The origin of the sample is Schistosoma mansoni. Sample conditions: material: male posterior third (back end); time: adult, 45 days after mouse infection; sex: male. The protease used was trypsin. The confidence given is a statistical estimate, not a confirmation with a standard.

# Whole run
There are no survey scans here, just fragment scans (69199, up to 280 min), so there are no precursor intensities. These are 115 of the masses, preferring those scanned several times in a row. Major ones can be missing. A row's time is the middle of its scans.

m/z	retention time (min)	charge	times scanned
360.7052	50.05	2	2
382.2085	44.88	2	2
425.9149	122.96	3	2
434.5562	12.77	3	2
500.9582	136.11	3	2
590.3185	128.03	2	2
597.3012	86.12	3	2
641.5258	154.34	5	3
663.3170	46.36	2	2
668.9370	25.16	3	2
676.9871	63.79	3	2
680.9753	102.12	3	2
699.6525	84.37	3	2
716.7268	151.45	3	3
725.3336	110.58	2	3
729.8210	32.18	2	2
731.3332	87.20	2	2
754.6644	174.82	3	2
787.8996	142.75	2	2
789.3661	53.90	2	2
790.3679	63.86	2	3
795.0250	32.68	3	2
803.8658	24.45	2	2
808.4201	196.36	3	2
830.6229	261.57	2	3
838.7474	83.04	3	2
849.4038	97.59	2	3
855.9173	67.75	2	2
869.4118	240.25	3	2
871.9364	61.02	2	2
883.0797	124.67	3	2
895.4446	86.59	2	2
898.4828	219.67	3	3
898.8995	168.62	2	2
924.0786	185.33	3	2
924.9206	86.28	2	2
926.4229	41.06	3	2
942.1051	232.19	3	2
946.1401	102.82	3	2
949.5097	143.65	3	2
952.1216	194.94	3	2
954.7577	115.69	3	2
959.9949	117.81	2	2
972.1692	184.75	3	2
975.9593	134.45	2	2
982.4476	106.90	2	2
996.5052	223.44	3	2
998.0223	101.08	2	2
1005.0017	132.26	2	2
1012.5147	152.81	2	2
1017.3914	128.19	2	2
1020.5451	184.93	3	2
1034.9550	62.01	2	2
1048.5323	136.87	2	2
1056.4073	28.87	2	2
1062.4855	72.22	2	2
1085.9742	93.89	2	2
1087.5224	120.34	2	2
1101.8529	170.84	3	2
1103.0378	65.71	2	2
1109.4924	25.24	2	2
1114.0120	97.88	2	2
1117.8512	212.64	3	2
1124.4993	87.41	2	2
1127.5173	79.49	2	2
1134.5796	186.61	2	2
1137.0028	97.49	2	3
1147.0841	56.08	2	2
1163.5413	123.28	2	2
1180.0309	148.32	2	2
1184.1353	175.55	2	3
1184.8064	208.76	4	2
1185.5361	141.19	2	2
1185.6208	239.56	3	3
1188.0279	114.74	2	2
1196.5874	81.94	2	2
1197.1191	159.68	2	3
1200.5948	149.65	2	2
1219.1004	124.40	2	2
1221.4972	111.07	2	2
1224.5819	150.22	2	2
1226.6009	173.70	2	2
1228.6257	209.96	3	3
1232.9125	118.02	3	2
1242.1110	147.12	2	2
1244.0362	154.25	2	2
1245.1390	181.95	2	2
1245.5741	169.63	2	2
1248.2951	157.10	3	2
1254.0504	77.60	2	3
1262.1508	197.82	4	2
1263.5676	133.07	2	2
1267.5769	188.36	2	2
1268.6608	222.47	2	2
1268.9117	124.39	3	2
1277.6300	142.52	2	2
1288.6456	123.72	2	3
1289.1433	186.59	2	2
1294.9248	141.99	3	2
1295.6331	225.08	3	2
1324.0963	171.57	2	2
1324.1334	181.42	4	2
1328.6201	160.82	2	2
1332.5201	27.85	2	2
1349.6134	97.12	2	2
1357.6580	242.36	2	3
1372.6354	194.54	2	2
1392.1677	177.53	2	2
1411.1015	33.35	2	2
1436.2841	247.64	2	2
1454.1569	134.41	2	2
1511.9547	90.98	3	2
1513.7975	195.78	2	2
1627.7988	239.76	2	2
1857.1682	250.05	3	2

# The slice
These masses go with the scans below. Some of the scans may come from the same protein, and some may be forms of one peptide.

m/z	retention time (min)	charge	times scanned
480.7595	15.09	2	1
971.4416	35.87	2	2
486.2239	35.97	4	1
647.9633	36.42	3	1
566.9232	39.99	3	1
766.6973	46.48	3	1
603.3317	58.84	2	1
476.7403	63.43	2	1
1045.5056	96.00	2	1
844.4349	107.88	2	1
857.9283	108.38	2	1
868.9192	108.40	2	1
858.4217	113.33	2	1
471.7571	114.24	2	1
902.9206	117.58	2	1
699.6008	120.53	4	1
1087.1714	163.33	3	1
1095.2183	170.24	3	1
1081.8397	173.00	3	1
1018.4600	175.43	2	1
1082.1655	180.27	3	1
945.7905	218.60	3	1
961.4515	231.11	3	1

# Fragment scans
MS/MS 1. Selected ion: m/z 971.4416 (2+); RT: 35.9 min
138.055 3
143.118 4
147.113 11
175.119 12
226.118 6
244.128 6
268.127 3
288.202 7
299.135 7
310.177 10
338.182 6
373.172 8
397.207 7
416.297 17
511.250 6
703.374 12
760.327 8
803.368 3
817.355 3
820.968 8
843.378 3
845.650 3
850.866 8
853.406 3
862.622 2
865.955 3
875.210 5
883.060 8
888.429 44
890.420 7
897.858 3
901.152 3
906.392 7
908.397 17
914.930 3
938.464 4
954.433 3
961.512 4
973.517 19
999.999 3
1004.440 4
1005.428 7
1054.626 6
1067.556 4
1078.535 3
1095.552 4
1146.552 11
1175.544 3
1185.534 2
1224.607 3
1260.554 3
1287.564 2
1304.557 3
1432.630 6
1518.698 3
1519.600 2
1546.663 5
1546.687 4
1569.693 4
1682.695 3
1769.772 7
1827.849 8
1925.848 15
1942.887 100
Peptide call: DKEC(cam)WERPTTQNSYK
Est. probability: 0.90
Peak annotations:
147.113 → y1
226.118 → b2-H2O
244.128 → b2
310.177 → y2
373.172 → b3
397.207 → y3
511.250 → y4
938.464 → y8
1004.440 → b7
1569.693 → y12

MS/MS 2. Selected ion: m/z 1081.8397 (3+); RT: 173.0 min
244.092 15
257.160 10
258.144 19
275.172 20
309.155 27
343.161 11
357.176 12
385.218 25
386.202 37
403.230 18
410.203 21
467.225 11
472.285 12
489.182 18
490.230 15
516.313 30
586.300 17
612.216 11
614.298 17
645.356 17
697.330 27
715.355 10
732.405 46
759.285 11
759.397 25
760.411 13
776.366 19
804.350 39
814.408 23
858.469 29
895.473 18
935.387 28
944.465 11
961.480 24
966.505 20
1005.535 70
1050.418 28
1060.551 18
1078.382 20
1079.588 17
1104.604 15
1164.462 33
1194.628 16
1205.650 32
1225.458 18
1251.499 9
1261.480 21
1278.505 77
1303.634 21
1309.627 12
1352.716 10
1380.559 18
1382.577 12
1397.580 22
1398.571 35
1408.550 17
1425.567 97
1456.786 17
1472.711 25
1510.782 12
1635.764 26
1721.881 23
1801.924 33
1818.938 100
Peptide call: SITSDYHMDNNFPPNTGFTVFVNEIQQK
Est. probability: 0.99
Peak annotations:
244.092 → internal NE
257.160 → y2-H2O
258.144 → y2-NH3
275.172 → y2
309.155 → internal PPN
343.161 → internal VNE
357.176 → internal NEI
385.218 → y3-H2O
386.202 → y3-NH3
403.230 → y3
410.203 → internal PPNT
467.225 → internal PPNTG
490.230 → internal FVNE
516.313 → y4
645.356 → y5
759.397 → y6
804.350 → b7
858.469 → y7
935.387 → b8
1005.535 → y8
1050.418 → b9
1104.604 → y9
1164.462 → b10
1205.650 → y10
1261.480 → b11-NH3
1278.505 → b11
1352.716 → y11
1397.580 → a12
1408.550 → b12-NH3
1425.567 → b12
1510.782 → y13
1721.881 → y15
1801.924 → y16-NH3
1818.938 → y16

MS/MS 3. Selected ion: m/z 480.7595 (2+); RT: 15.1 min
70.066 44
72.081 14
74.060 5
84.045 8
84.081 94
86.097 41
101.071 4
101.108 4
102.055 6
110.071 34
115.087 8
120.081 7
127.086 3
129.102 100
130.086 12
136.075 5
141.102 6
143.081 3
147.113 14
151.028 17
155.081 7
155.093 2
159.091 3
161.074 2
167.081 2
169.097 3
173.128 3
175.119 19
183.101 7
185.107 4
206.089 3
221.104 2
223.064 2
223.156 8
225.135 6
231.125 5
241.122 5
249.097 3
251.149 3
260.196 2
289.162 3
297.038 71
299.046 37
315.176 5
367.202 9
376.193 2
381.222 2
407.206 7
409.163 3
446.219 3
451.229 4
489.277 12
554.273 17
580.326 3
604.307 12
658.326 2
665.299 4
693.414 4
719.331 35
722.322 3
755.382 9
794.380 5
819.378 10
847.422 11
Peptide call: LKDDLNSR
Est. probability: 0.99
Peak annotations:
84.081 → imm K-NH3
86.097 → imm L/I
101.108 → imm K
175.119 → y1
376.193 → y3
489.277 → y4
604.307 → y5
719.331 → y6
847.422 → y7

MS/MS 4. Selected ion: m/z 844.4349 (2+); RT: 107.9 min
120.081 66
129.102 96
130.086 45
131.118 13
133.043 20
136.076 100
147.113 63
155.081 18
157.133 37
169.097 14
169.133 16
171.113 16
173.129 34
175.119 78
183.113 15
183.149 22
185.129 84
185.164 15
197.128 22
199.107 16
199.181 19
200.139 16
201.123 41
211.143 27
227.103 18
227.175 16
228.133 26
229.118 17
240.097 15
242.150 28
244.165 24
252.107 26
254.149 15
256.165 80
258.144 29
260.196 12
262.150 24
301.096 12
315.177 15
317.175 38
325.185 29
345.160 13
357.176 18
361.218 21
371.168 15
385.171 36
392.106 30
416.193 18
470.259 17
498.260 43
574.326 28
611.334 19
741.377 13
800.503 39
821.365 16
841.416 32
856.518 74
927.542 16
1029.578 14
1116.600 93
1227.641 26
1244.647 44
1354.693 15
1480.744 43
Peptide call: SDIQQSNDLLNVVSR
Est. probability: 0.98
Peak annotations:
175.119 → y1
262.150 → y2
361.218 → y3
574.326 → y5
800.503 → y7
1029.578 → y9
1116.600 → y10
1227.641 → y11-NH3
1244.647 → y11
1354.693 → y12-H2O

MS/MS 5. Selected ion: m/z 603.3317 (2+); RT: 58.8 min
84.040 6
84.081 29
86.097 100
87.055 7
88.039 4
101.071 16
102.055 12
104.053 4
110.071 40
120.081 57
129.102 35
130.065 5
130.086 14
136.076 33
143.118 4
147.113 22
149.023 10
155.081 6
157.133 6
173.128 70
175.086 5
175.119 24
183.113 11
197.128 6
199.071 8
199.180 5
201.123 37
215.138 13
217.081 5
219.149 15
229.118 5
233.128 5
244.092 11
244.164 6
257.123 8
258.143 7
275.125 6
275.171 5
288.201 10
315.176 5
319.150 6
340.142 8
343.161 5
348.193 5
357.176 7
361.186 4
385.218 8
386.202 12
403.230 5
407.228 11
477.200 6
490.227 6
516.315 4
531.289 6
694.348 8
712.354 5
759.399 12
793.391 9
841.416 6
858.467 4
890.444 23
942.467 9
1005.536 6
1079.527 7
Against scan 2, this peptide measures about 2037.85 Da lighter. Recurring here: that scan's y2, y3, y4, y6, y7 and y8.
Peptide call: TVFVNEIQQK
Est. probability: 0.99
Peak annotations:
84.081 → imm K-NH3
86.097 → imm L/I
87.055 → imm N
101.071 → imm Q
102.055 → imm E
120.081 → imm F
129.102 → y1-H2O
130.086 → y1-NH3
147.113 → y1
173.128 → a2
183.113 → b2-H2O
201.123 → b2
244.092 → internal NE
257.123 → internal QQ
258.143 → y2-NH3
275.171 → y2
343.161 → internal VNE
348.193 → b3
357.176 → internal NEI
361.186 → internal FVN
385.218 → y3-H2O
386.202 → y3-NH3
403.230 → y3
490.227 → internal FVNE
516.315 → y4
759.399 → y6
858.467 → y7
1005.536 → y8

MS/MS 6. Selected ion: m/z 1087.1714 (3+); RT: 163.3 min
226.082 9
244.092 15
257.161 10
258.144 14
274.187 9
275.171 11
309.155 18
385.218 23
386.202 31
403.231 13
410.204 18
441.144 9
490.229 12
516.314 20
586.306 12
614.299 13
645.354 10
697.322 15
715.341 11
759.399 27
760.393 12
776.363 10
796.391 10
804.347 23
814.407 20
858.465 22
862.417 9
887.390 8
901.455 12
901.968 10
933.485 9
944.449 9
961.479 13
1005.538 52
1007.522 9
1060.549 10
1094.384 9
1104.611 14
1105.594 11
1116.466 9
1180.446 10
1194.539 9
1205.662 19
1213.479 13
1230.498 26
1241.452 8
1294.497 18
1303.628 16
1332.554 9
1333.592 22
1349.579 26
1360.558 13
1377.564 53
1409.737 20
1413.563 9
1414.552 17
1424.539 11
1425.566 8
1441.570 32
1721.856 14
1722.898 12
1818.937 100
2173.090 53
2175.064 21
Compared with scan 2, the neutral mass is about 16.00 Da heavier. Shared peaks include scan 2's y4, y5, y6, y7, y8, y9, y10 and y16. Moved by the same mass: that scan's b10 to 1180.446, b11 to 1294.497, b12 to 1441.570.
Peptide call: SITSDYHM(ox)DNNFPPNTGFTVFVNEIQQK
Est. probability: 0.99
Peak annotations:
226.082 → internal NE-H2O
244.092 → internal NE
257.161 → y2-H2O
258.144 → y2-NH3
275.171 → y2
309.155 → internal PPN
385.218 → y3-H2O
386.202 → y3-NH3
403.231 → y3
410.204 → internal PPNT
490.229 → internal FVNE
516.314 → y4
645.354 → y5
759.399 → y6
804.347 → b7
858.465 → y7
887.390 → b8-CH4SO
901.455 → y16-NH3²⁺
1005.538 → y8
1104.611 → y9
1180.446 → b10
1205.662 → y10
1230.498 → b11-CH4SO
1294.497 → b11
1377.564 → b12-CH4SO
1409.737 → y12
1413.563 → a12
1424.539 → b12-NH3
1441.570 → b12
1818.937 → y16

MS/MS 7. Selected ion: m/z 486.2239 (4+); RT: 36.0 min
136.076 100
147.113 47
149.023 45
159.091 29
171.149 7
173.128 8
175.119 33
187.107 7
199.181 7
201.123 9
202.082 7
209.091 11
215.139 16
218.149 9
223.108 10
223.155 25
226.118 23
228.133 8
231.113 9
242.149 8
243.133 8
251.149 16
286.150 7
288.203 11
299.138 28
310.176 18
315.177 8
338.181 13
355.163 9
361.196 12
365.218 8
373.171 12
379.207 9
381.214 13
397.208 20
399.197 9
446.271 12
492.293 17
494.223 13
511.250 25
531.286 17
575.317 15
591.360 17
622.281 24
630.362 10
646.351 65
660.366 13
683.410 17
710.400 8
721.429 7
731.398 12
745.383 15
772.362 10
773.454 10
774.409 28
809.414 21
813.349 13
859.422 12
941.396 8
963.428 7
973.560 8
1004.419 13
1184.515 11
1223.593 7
The same neutral mass as scan 1, at another charge and at about the same time. Recurring here: scan 1's b3, b7, y1, y2, y3 and y4.
Peptide call: DKEC(cam)WERPTTQNSYK
Est. probability: 0.99
Peak annotations:
136.076 → imm Y
147.113 → y1
159.091 → imm W
226.118 → b2-H2O
310.176 → y2
355.163 → b3-H2O
373.171 → b3
397.208 → y3
494.223 → y4-NH3
511.250 → y4
622.281 → y5-NH3
1004.419 → b7
1184.515 → b9-H2O
1223.593 → y10

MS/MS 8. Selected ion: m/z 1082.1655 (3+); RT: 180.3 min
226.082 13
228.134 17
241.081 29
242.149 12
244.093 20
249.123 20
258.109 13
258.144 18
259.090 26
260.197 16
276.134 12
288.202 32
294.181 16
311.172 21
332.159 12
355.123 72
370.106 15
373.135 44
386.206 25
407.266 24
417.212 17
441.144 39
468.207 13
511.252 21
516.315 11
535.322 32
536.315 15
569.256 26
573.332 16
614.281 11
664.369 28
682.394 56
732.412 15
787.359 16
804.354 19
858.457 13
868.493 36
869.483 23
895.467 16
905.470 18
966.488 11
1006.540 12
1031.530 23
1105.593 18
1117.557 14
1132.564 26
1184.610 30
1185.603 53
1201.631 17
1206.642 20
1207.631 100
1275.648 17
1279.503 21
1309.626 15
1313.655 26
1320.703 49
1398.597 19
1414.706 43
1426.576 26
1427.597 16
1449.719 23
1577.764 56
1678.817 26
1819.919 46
Against scan 2, this peptide measures about 0.98 Da heavier. Shared peaks include scan 2's b7 and y4. Shifted by that mass: scan 2's y9 to 1105.593, y10 to 1206.642, y16 to 1819.919.
Peptide call: SITSDYHMDNNFPPNTGFTVFVN(deam)EIQQK
Est. probability: 0.65
Could also be: something else (confidence 0.35)
Peak annotations:
258.144 → y2-NH3
386.206 → y3-NH3
468.207 → b8²⁺
516.315 → y4
804.354 → b7
1105.593 → y9
1206.642 → y10
1819.919 → y16

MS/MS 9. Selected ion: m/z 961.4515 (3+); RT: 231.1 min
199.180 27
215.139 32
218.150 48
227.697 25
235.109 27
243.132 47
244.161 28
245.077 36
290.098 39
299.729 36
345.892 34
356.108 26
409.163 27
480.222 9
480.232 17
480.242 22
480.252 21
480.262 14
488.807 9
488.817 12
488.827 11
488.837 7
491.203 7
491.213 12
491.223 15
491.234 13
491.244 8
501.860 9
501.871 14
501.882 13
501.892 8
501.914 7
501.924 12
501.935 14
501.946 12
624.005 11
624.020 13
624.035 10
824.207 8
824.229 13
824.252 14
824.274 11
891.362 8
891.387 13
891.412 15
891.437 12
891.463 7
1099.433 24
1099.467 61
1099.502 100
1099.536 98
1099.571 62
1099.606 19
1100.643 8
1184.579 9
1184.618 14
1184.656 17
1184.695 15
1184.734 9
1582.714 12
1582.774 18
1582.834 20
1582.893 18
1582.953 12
Peptide call: none found

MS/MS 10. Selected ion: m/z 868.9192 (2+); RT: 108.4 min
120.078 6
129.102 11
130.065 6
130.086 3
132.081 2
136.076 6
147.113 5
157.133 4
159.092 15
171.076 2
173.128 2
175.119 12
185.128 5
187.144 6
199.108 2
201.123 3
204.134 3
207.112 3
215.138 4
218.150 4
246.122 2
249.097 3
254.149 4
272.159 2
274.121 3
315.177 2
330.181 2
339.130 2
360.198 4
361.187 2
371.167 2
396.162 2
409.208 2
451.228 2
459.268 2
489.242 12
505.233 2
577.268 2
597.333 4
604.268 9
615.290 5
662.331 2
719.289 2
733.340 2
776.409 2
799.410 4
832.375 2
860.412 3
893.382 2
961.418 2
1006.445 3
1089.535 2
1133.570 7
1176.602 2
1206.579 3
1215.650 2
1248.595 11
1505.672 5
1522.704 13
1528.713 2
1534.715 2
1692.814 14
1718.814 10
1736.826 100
Peptide call: ITPTVIEEIDDENAR plus a sodium ion in place of a proton (+21.982 Da), site not determined
Est. probability: 0.90
Peak annotations:
175.119 → y1
187.144 → a2
215.138 → b2
360.198 → y3
489.242 → y4
604.268 → y5
719.289 → y6
776.409 → b7
832.375 → y7
860.412 → p-NH3²⁺
961.418 → y8
1133.570 → b10
1248.595 → b11
1505.672 → y13-NH3
1522.704 → y13
1736.826 → p

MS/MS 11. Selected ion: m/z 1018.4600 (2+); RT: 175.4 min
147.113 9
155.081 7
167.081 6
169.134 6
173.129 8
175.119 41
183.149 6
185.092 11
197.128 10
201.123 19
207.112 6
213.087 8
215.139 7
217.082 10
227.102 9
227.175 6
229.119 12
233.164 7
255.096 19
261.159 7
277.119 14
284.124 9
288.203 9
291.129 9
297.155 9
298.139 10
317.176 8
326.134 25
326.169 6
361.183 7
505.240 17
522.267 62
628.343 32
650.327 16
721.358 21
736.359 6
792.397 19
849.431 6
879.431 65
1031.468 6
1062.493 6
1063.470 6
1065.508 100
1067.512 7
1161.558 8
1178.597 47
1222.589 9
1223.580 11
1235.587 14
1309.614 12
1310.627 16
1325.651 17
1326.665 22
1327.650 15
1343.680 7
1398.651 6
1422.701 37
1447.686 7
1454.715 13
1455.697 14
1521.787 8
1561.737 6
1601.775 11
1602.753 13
Peptide call: DTGC(cam)FEFLWSAAQPSYR with an M+1 precursor
Est. probability: 0.99
Peak annotations:
167.081 → internal PS-H2O
175.119 → y1
185.092 → internal PS
217.082 → b2
233.164 → internal FL-CO
261.159 → internal FL
277.119 → internal FE
297.155 → internal AQP
505.240 → y4-NH3
522.267 → y4
650.327 → y5
721.358 → y6
792.397 → y7
879.431 → y8
1065.508 → y9
1161.558 → y10-NH3
1178.597 → y10
1325.651 → y11
1326.665 → y11 iso1
1454.715 → y12
1601.775 → y13

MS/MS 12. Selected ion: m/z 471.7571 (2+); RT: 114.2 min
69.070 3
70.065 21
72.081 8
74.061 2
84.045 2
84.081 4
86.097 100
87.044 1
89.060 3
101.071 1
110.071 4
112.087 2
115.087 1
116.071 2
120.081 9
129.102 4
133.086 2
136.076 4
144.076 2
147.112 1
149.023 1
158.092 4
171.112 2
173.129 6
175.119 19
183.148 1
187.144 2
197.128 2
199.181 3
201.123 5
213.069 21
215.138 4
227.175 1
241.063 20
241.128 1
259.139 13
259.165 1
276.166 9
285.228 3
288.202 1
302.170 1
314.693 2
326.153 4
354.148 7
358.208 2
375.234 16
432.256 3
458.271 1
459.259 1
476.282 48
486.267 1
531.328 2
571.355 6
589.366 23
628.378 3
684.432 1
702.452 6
Peptide call: ITDHTSLR
Est. probability: 0.90
Peak annotations:
74.061 → imm T
86.097 → imm L/I
110.071 → imm H
112.087 → imm R-NH3
158.092 → y1-NH3
173.129 → internal SL-CO
175.119 → y1
187.144 → a2
197.128 → b2-H2O
201.123 → internal SL
215.138 → b2
288.202 → y2
302.170 → a3
358.208 → y3-NH3
375.234 → y3
458.271 → y4-H2O
459.259 → y4-NH3
476.282 → y4

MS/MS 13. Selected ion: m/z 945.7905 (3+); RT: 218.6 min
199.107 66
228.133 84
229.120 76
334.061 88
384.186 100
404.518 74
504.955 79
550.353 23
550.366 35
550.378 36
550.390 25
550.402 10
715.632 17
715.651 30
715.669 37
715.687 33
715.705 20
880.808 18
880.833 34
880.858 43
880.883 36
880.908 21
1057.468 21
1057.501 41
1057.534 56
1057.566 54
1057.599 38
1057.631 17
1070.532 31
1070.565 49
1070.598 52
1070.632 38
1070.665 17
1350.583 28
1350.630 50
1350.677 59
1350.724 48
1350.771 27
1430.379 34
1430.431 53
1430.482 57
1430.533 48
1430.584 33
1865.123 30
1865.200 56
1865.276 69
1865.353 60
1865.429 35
Peptide call: unidentified

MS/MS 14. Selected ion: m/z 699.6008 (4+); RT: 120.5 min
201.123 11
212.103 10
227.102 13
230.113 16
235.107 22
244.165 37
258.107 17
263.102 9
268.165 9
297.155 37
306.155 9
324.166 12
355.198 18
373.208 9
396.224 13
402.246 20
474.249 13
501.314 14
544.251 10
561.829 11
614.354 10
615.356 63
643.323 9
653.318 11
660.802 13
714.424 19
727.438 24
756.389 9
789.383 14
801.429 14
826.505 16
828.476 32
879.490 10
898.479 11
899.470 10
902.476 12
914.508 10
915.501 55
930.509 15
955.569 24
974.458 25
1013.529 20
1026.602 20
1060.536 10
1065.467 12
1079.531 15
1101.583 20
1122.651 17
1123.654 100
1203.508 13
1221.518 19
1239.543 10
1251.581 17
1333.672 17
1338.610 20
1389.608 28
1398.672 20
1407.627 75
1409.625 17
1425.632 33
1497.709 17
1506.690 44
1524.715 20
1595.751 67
Peptide call: no confident match

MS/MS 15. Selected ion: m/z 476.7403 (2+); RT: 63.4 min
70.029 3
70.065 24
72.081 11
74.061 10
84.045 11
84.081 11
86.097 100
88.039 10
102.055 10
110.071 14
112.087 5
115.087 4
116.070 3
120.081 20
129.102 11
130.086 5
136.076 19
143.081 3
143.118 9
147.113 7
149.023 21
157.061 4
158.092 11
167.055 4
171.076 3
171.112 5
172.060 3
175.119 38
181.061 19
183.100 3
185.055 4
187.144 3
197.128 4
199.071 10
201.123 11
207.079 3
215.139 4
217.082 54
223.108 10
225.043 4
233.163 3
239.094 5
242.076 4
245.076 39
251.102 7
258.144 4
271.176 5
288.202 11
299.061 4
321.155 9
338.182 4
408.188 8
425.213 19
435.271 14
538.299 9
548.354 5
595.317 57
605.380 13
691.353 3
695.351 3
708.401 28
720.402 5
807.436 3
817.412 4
Peptide call: DELGISYR
Est. probability: 0.99
Peak annotations:
84.045 → imm E-H2O
86.097 → imm L/I
88.039 → a1
102.055 → imm E
112.087 → imm R-NH3
136.076 → imm Y
143.118 → internal LG-CO
158.092 → y1-NH3
171.112 → internal LG
175.119 → y1
201.123 → internal IS
217.082 → a2
223.108 → internal SY-CO
245.076 → b2
251.102 → internal SY
258.144 → internal GIS
321.155 → y2-NH3
338.182 → y2
408.188 → y3-NH3
425.213 → y3
538.299 → y4
595.317 → y5
708.401 → y6

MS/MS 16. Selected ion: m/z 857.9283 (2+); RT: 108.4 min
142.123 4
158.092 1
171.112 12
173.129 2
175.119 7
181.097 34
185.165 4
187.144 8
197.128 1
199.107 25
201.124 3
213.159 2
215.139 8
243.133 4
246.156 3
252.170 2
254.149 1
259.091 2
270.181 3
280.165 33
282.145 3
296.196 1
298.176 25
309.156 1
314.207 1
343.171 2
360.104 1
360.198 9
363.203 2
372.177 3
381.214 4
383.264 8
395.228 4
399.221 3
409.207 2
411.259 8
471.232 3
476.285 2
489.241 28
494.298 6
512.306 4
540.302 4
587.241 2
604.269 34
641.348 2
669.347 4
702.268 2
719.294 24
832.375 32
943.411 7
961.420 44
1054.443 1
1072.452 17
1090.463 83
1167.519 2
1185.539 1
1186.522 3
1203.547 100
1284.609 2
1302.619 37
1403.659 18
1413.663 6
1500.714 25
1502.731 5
Relative to scan 10, the neutral mass is about 21.98 Da lighter. Recurring here: scan 10's b2, y1, y3, y4, y5, y6, y7 and y8. Shifted by that mass: scan 10's y13 to 1500.714.
Peptide call: ITPTVIEEIDDENAR
Est. probability: 0.99
Peak annotations:
158.092 → y1-NH3
171.112 → internal TP-CO
173.129 → internal TV-CO
175.119 → y1
181.097 → internal TP-H2O
185.165 → internal VI-CO
187.144 → a2
197.128 → b2-H2O
199.107 → internal TP
201.124 → internal TV
213.159 → internal VI
215.139 → b2
243.133 → internal IE
246.156 → y2
259.091 → internal EE
280.165 → internal PTV-H2O
296.196 → internal TVI-H2O
298.176 → internal PTV
314.207 → internal TVI
343.171 → y3-NH3
360.104 → internal DDE
360.198 → y3
372.177 → internal IEE
395.228 → b4-H2O
399.221 → internal TPTV
411.259 → internal PTVI
471.232 → y4-H2O
489.241 → y4
494.298 → b5-H2O
512.306 → b5
540.302 → internal PTVIE
587.241 → y5-NH3
604.269 → y5
669.347 → internal PTVIEE
702.268 → y6-NH3
719.294 → y6
832.375 → y7
943.411 → y8-H2O
961.420 → y8
1072.452 → y9-H2O
1090.463 → y9
1185.539 → y10-H2O
1186.522 → y10-NH3
1203.547 → y10
1284.609 → y11-H2O
1302.619 → y11
1403.659 → y12
1500.714 → y13

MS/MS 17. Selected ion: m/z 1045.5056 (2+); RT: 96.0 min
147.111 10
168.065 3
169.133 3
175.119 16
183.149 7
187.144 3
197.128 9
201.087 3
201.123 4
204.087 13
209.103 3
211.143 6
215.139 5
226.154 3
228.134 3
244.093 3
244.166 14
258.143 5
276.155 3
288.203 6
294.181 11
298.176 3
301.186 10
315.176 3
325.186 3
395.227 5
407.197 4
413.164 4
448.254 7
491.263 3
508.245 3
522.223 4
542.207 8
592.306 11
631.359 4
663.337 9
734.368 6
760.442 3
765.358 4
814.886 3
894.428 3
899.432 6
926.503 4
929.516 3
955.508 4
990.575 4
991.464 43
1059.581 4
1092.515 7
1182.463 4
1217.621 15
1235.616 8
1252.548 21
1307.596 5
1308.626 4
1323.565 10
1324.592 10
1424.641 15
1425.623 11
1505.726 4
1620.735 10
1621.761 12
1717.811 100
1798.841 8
Peptide call: LTGTPPVTAC(cam)TPC(cam)AAGSFGPK
Est. probability: 0.99
Peak annotations:
147.111 → y1
187.144 → a2
197.128 → b2-H2O
201.123 → internal VT
215.139 → b2
226.154 → y2-H2O
244.166 → y2
294.181 → internal PPV
298.176 → internal PVT
301.186 → y3
395.227 → internal TPPV
448.254 → y4
592.306 → y6
663.337 → y7
894.428 → y9
991.464 → y10
1092.515 → y11
1252.548 → y12
1323.565 → y13
1424.641 → y14
1620.735 → y16
1717.811 → y17

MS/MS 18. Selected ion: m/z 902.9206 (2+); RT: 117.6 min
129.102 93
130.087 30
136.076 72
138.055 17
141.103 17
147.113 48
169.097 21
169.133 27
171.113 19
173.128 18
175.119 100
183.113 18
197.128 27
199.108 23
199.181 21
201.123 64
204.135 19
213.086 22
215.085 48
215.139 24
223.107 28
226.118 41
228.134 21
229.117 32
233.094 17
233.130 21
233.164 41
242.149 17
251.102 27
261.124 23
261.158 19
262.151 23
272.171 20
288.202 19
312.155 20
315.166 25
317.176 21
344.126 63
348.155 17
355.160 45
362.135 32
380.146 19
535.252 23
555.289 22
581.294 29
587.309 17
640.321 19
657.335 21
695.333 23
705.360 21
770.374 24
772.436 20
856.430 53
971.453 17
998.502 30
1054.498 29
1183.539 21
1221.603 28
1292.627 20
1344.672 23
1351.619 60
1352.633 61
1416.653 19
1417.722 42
Peptide call: FLQPAEM(ox)DQATFFSR with an M+1 precursor
Est. probability: 0.65
Could also be: FLQP(ox)AEMDQATFFSR with an M+1 precursor (confidence 0.05); something else (confidence 0.30)
Peak annotations (top candidate):
175.119 → y1
233.164 → a2
261.158 → b2
262.151 → y2
657.335 → y5
856.430 → y7
971.453 → y8
1054.498 → y9-CH4SO
1183.539 → y10-CH4SO
1351.619 → y12-CH4SO
1352.633 → y12-CH4SO iso1

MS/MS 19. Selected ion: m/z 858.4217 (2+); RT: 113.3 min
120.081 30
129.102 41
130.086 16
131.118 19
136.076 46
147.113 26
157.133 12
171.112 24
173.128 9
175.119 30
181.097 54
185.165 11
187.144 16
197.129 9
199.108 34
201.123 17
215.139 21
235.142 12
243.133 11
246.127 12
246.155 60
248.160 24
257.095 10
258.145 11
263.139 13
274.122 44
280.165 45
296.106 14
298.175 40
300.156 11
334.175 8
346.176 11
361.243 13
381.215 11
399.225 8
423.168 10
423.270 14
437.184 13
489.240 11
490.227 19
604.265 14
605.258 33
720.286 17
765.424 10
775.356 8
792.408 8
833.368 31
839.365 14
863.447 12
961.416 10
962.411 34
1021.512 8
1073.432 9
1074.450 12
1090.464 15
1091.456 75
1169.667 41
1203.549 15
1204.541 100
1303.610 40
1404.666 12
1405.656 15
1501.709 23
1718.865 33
Relative to scan 16, the neutral mass is about 0.99 Da heavier. Recurring here: scan 16's b2, y1 and y2. Shifted by that mass: that scan's y4 to 490.227, y5 to 605.258, y6 to 720.286, y7 to 833.368, y8 to 962.411.
Peptide call: ITPTVIEEIDDEN(deam)AR
Est. probability: 0.98
Peak annotations:
175.119 → y1
187.144 → a2
197.129 → b2-H2O
215.139 → b2
246.155 → y2
280.165 → internal PTV-H2O
298.175 → internal PTV
300.156 → internal TPT
399.225 → internal TPTV
490.227 → y4
605.258 → y5
720.286 → y6
833.368 → y7
962.411 → y8
1073.432 → y9-H2O
1091.456 → y9
1204.541 → y10
1303.610 → y11
1404.666 → y12
1501.709 → y13

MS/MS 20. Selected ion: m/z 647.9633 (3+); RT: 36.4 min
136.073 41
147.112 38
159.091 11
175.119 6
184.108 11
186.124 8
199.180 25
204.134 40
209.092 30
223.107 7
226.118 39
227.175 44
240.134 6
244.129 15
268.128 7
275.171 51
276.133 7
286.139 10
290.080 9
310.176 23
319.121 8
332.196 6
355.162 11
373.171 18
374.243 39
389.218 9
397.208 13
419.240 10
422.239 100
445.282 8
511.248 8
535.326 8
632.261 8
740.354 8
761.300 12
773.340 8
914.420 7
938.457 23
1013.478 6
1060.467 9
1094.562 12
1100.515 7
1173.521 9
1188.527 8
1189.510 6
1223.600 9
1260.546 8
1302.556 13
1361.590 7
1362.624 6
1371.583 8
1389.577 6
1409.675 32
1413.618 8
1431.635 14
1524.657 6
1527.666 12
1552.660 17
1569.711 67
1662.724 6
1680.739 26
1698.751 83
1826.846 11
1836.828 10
Same neutral mass as scan 1, at another charge. Shared peaks include scan 1's b2, b3, y1, y2, y3, y4, y8 and y12.
Peptide call: DKEC(cam)WERPTTQNSYK
Est. probability: 0.99
Peak annotations:
136.073 → imm Y
147.112 → y1
159.091 → imm W
226.118 → b2-H2O
244.129 → b2
290.080 → internal EC(cam)
310.176 → y2
355.162 → b3-H2O
373.171 → b3
397.208 → y3
511.248 → y4
632.261 → internal C(cam)WER
740.354 → y6
773.340 → b12²⁺
938.457 → y8
1094.562 → y9
1223.600 → y10
1409.675 → y11
1413.618 → b11-H2O
1431.635 → b11
1527.666 → b12-H2O
1569.711 → y12
1680.739 → y13-H2O
1698.751 → y13
1826.846 → y14

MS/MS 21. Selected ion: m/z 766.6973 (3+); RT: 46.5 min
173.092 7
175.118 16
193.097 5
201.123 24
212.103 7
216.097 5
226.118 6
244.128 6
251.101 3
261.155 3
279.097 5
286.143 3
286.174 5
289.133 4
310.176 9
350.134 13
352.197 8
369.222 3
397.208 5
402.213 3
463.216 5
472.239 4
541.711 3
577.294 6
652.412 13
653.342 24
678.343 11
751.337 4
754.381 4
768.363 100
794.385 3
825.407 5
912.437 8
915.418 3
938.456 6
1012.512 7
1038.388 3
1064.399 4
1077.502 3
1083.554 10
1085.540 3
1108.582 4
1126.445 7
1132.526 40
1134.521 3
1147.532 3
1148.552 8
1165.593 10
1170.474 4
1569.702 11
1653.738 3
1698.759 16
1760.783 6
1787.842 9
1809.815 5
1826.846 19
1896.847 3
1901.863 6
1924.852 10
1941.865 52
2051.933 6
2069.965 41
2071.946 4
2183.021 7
Compared with scan 1, the neutral mass is about 356.20 Da heavier. Shared peaks include that scan's y2, y3, y8 and y12.
Peptide call: DIKDKEC(cam)WERPTTQNSYK
Est. probability: 0.99
Peak annotations:
201.123 → a2
310.176 → y2
397.208 → y3
472.239 → b4
938.456 → y8
1569.702 → y12
1698.759 → y13
1787.842 → b14
1809.815 → y14-NH3
1826.846 → y14
1901.863 → b15
1924.852 → y15-NH3
1941.865 → y15
2051.933 → y16-H2O
2069.965 → y16
2183.021 → y17

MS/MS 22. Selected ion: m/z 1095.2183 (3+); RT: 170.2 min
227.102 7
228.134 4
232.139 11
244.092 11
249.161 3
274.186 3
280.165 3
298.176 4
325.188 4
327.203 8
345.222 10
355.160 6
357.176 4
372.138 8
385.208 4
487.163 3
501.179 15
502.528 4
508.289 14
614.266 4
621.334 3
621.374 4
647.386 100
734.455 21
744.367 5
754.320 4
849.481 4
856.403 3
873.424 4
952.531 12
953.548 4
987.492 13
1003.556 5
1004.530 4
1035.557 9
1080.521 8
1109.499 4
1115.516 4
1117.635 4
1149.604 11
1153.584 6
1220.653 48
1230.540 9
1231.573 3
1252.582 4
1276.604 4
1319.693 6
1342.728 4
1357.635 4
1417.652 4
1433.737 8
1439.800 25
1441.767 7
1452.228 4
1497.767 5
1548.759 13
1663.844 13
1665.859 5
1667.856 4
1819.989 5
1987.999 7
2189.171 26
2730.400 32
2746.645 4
Peptide call: unidentified

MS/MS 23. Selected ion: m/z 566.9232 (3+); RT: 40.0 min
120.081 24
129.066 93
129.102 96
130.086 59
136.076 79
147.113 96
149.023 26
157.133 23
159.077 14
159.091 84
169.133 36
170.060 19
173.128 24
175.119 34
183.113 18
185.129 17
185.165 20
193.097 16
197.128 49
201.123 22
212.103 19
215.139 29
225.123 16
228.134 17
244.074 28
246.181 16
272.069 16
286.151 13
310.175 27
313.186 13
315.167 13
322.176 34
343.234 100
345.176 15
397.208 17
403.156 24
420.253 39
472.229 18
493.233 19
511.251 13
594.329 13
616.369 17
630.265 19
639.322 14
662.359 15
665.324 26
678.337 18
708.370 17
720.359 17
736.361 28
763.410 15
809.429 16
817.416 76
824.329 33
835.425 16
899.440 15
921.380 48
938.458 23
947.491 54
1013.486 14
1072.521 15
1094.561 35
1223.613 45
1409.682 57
Compared with scan 7, the neutral mass is about 243.12 Da lighter. The peaks in common include scan 7's y1, y2, y3, y4 and y10.
Peptide call: EC(cam)WERPTTQNSYK
Est. probability: 0.99
Peak annotations:
129.102 → y1-H2O
130.086 → y1-NH3
136.076 → imm Y
147.113 → y1
159.091 → imm W
272.069 → b2-H2O
310.175 → y2
397.208 → y3
472.229 → internal WER
511.251 → y4
938.458 → y8
1094.561 → y9
1223.613 → y10
1409.682 → y11
Another precursor seems to contribute: NSLPNLSSGSR, charge 2, m/z 566.29; its peaks: y1 175.119, b3 315.167, y5 493.233, y7 720.359, y8 817.416

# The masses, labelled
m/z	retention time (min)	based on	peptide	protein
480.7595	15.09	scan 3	LKDDLNSR	AP-2 complex subunit alpha (A0A3Q0KHN0)
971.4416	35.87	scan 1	DKEC(cam)WERPTTQNSYK	Tetraspanin (G4VS95)
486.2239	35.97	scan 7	DKEC(cam)WERPTTQNSYK	Tetraspanin (G4VS95)
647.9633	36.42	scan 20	DKEC(cam)WERPTTQNSYK	Tetraspanin (G4VS95)
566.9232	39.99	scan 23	EC(cam)WERPTTQNSYK	Tetraspanin (G4VS95)
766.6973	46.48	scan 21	DIKDKEC(cam)WERPTTQNSYK	Tetraspanin (G4VS95)
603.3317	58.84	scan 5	TVFVNEIQQK	Tetraspanin (G4VS95)
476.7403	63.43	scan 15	DELGISYR	Tetraspanin (G4VS95)
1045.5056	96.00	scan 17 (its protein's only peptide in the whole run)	LTGTPPVTAC(cam)TPC(cam)AAGSFGPK	MRH domain-containing protein (A0A3Q0KQP6) (rests on one peptide)
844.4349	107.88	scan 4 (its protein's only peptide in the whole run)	SDIQQSNDLLNVVSR	NudC domain-containing protein 1 (A0A3Q0KD39) (rests on one peptide)
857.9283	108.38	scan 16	ITPTVIEEIDDENAR	Tetraspanin (G4VS95)
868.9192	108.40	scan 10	ITPTVIEEIDDENAR with a sodium ion in place of a proton (+21.982 Da); the site is not settled	Tetraspanin (G4VS95)
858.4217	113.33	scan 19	ITPTVIEEIDDEN(deam)AR	Tetraspanin (G4VS95)
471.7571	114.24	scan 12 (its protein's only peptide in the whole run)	ITDHTSLR	NEK6-subfamily protein kinase (C1M0Q3) (rests on one peptide)
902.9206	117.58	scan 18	FLQPAEM(ox)DQATFFSR with an M+1 precursor (uncertain)	AP-2 complex subunit alpha (A0A3Q0KHN0), if the peptide is right
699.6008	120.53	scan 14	not assigned	-
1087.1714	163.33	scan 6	SITSDYHM(ox)DNNFPPNTGFTVFVNEIQQK	Tetraspanin (G4VS95)
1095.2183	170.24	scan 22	not assigned	-
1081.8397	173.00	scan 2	SITSDYHMDNNFPPNTGFTVFVNEIQQK	Tetraspanin (G4VS95)
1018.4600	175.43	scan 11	DTGC(cam)FEFLWSAAQPSYR with an M+1 precursor	Tetraspanin (G4VS95)
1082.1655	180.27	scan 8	SITSDYHMDNNFPPNTGFTVFVN(deam)EIQQK (uncertain)	Tetraspanin (G4VS95), if the peptide is right
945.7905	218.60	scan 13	not assigned	-
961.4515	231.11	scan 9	not assigned	-

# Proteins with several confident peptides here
- Scans 1, 2, 5, 6, 7, 10, 11, 15, 16, 19, 20, 21 and 23: 8 peptides of Tetraspanin (G4VS95). These scans cover residues 42-56, 133-140, 142-169 and 201-235 of its 270 residues. Scan 8 may belong here too.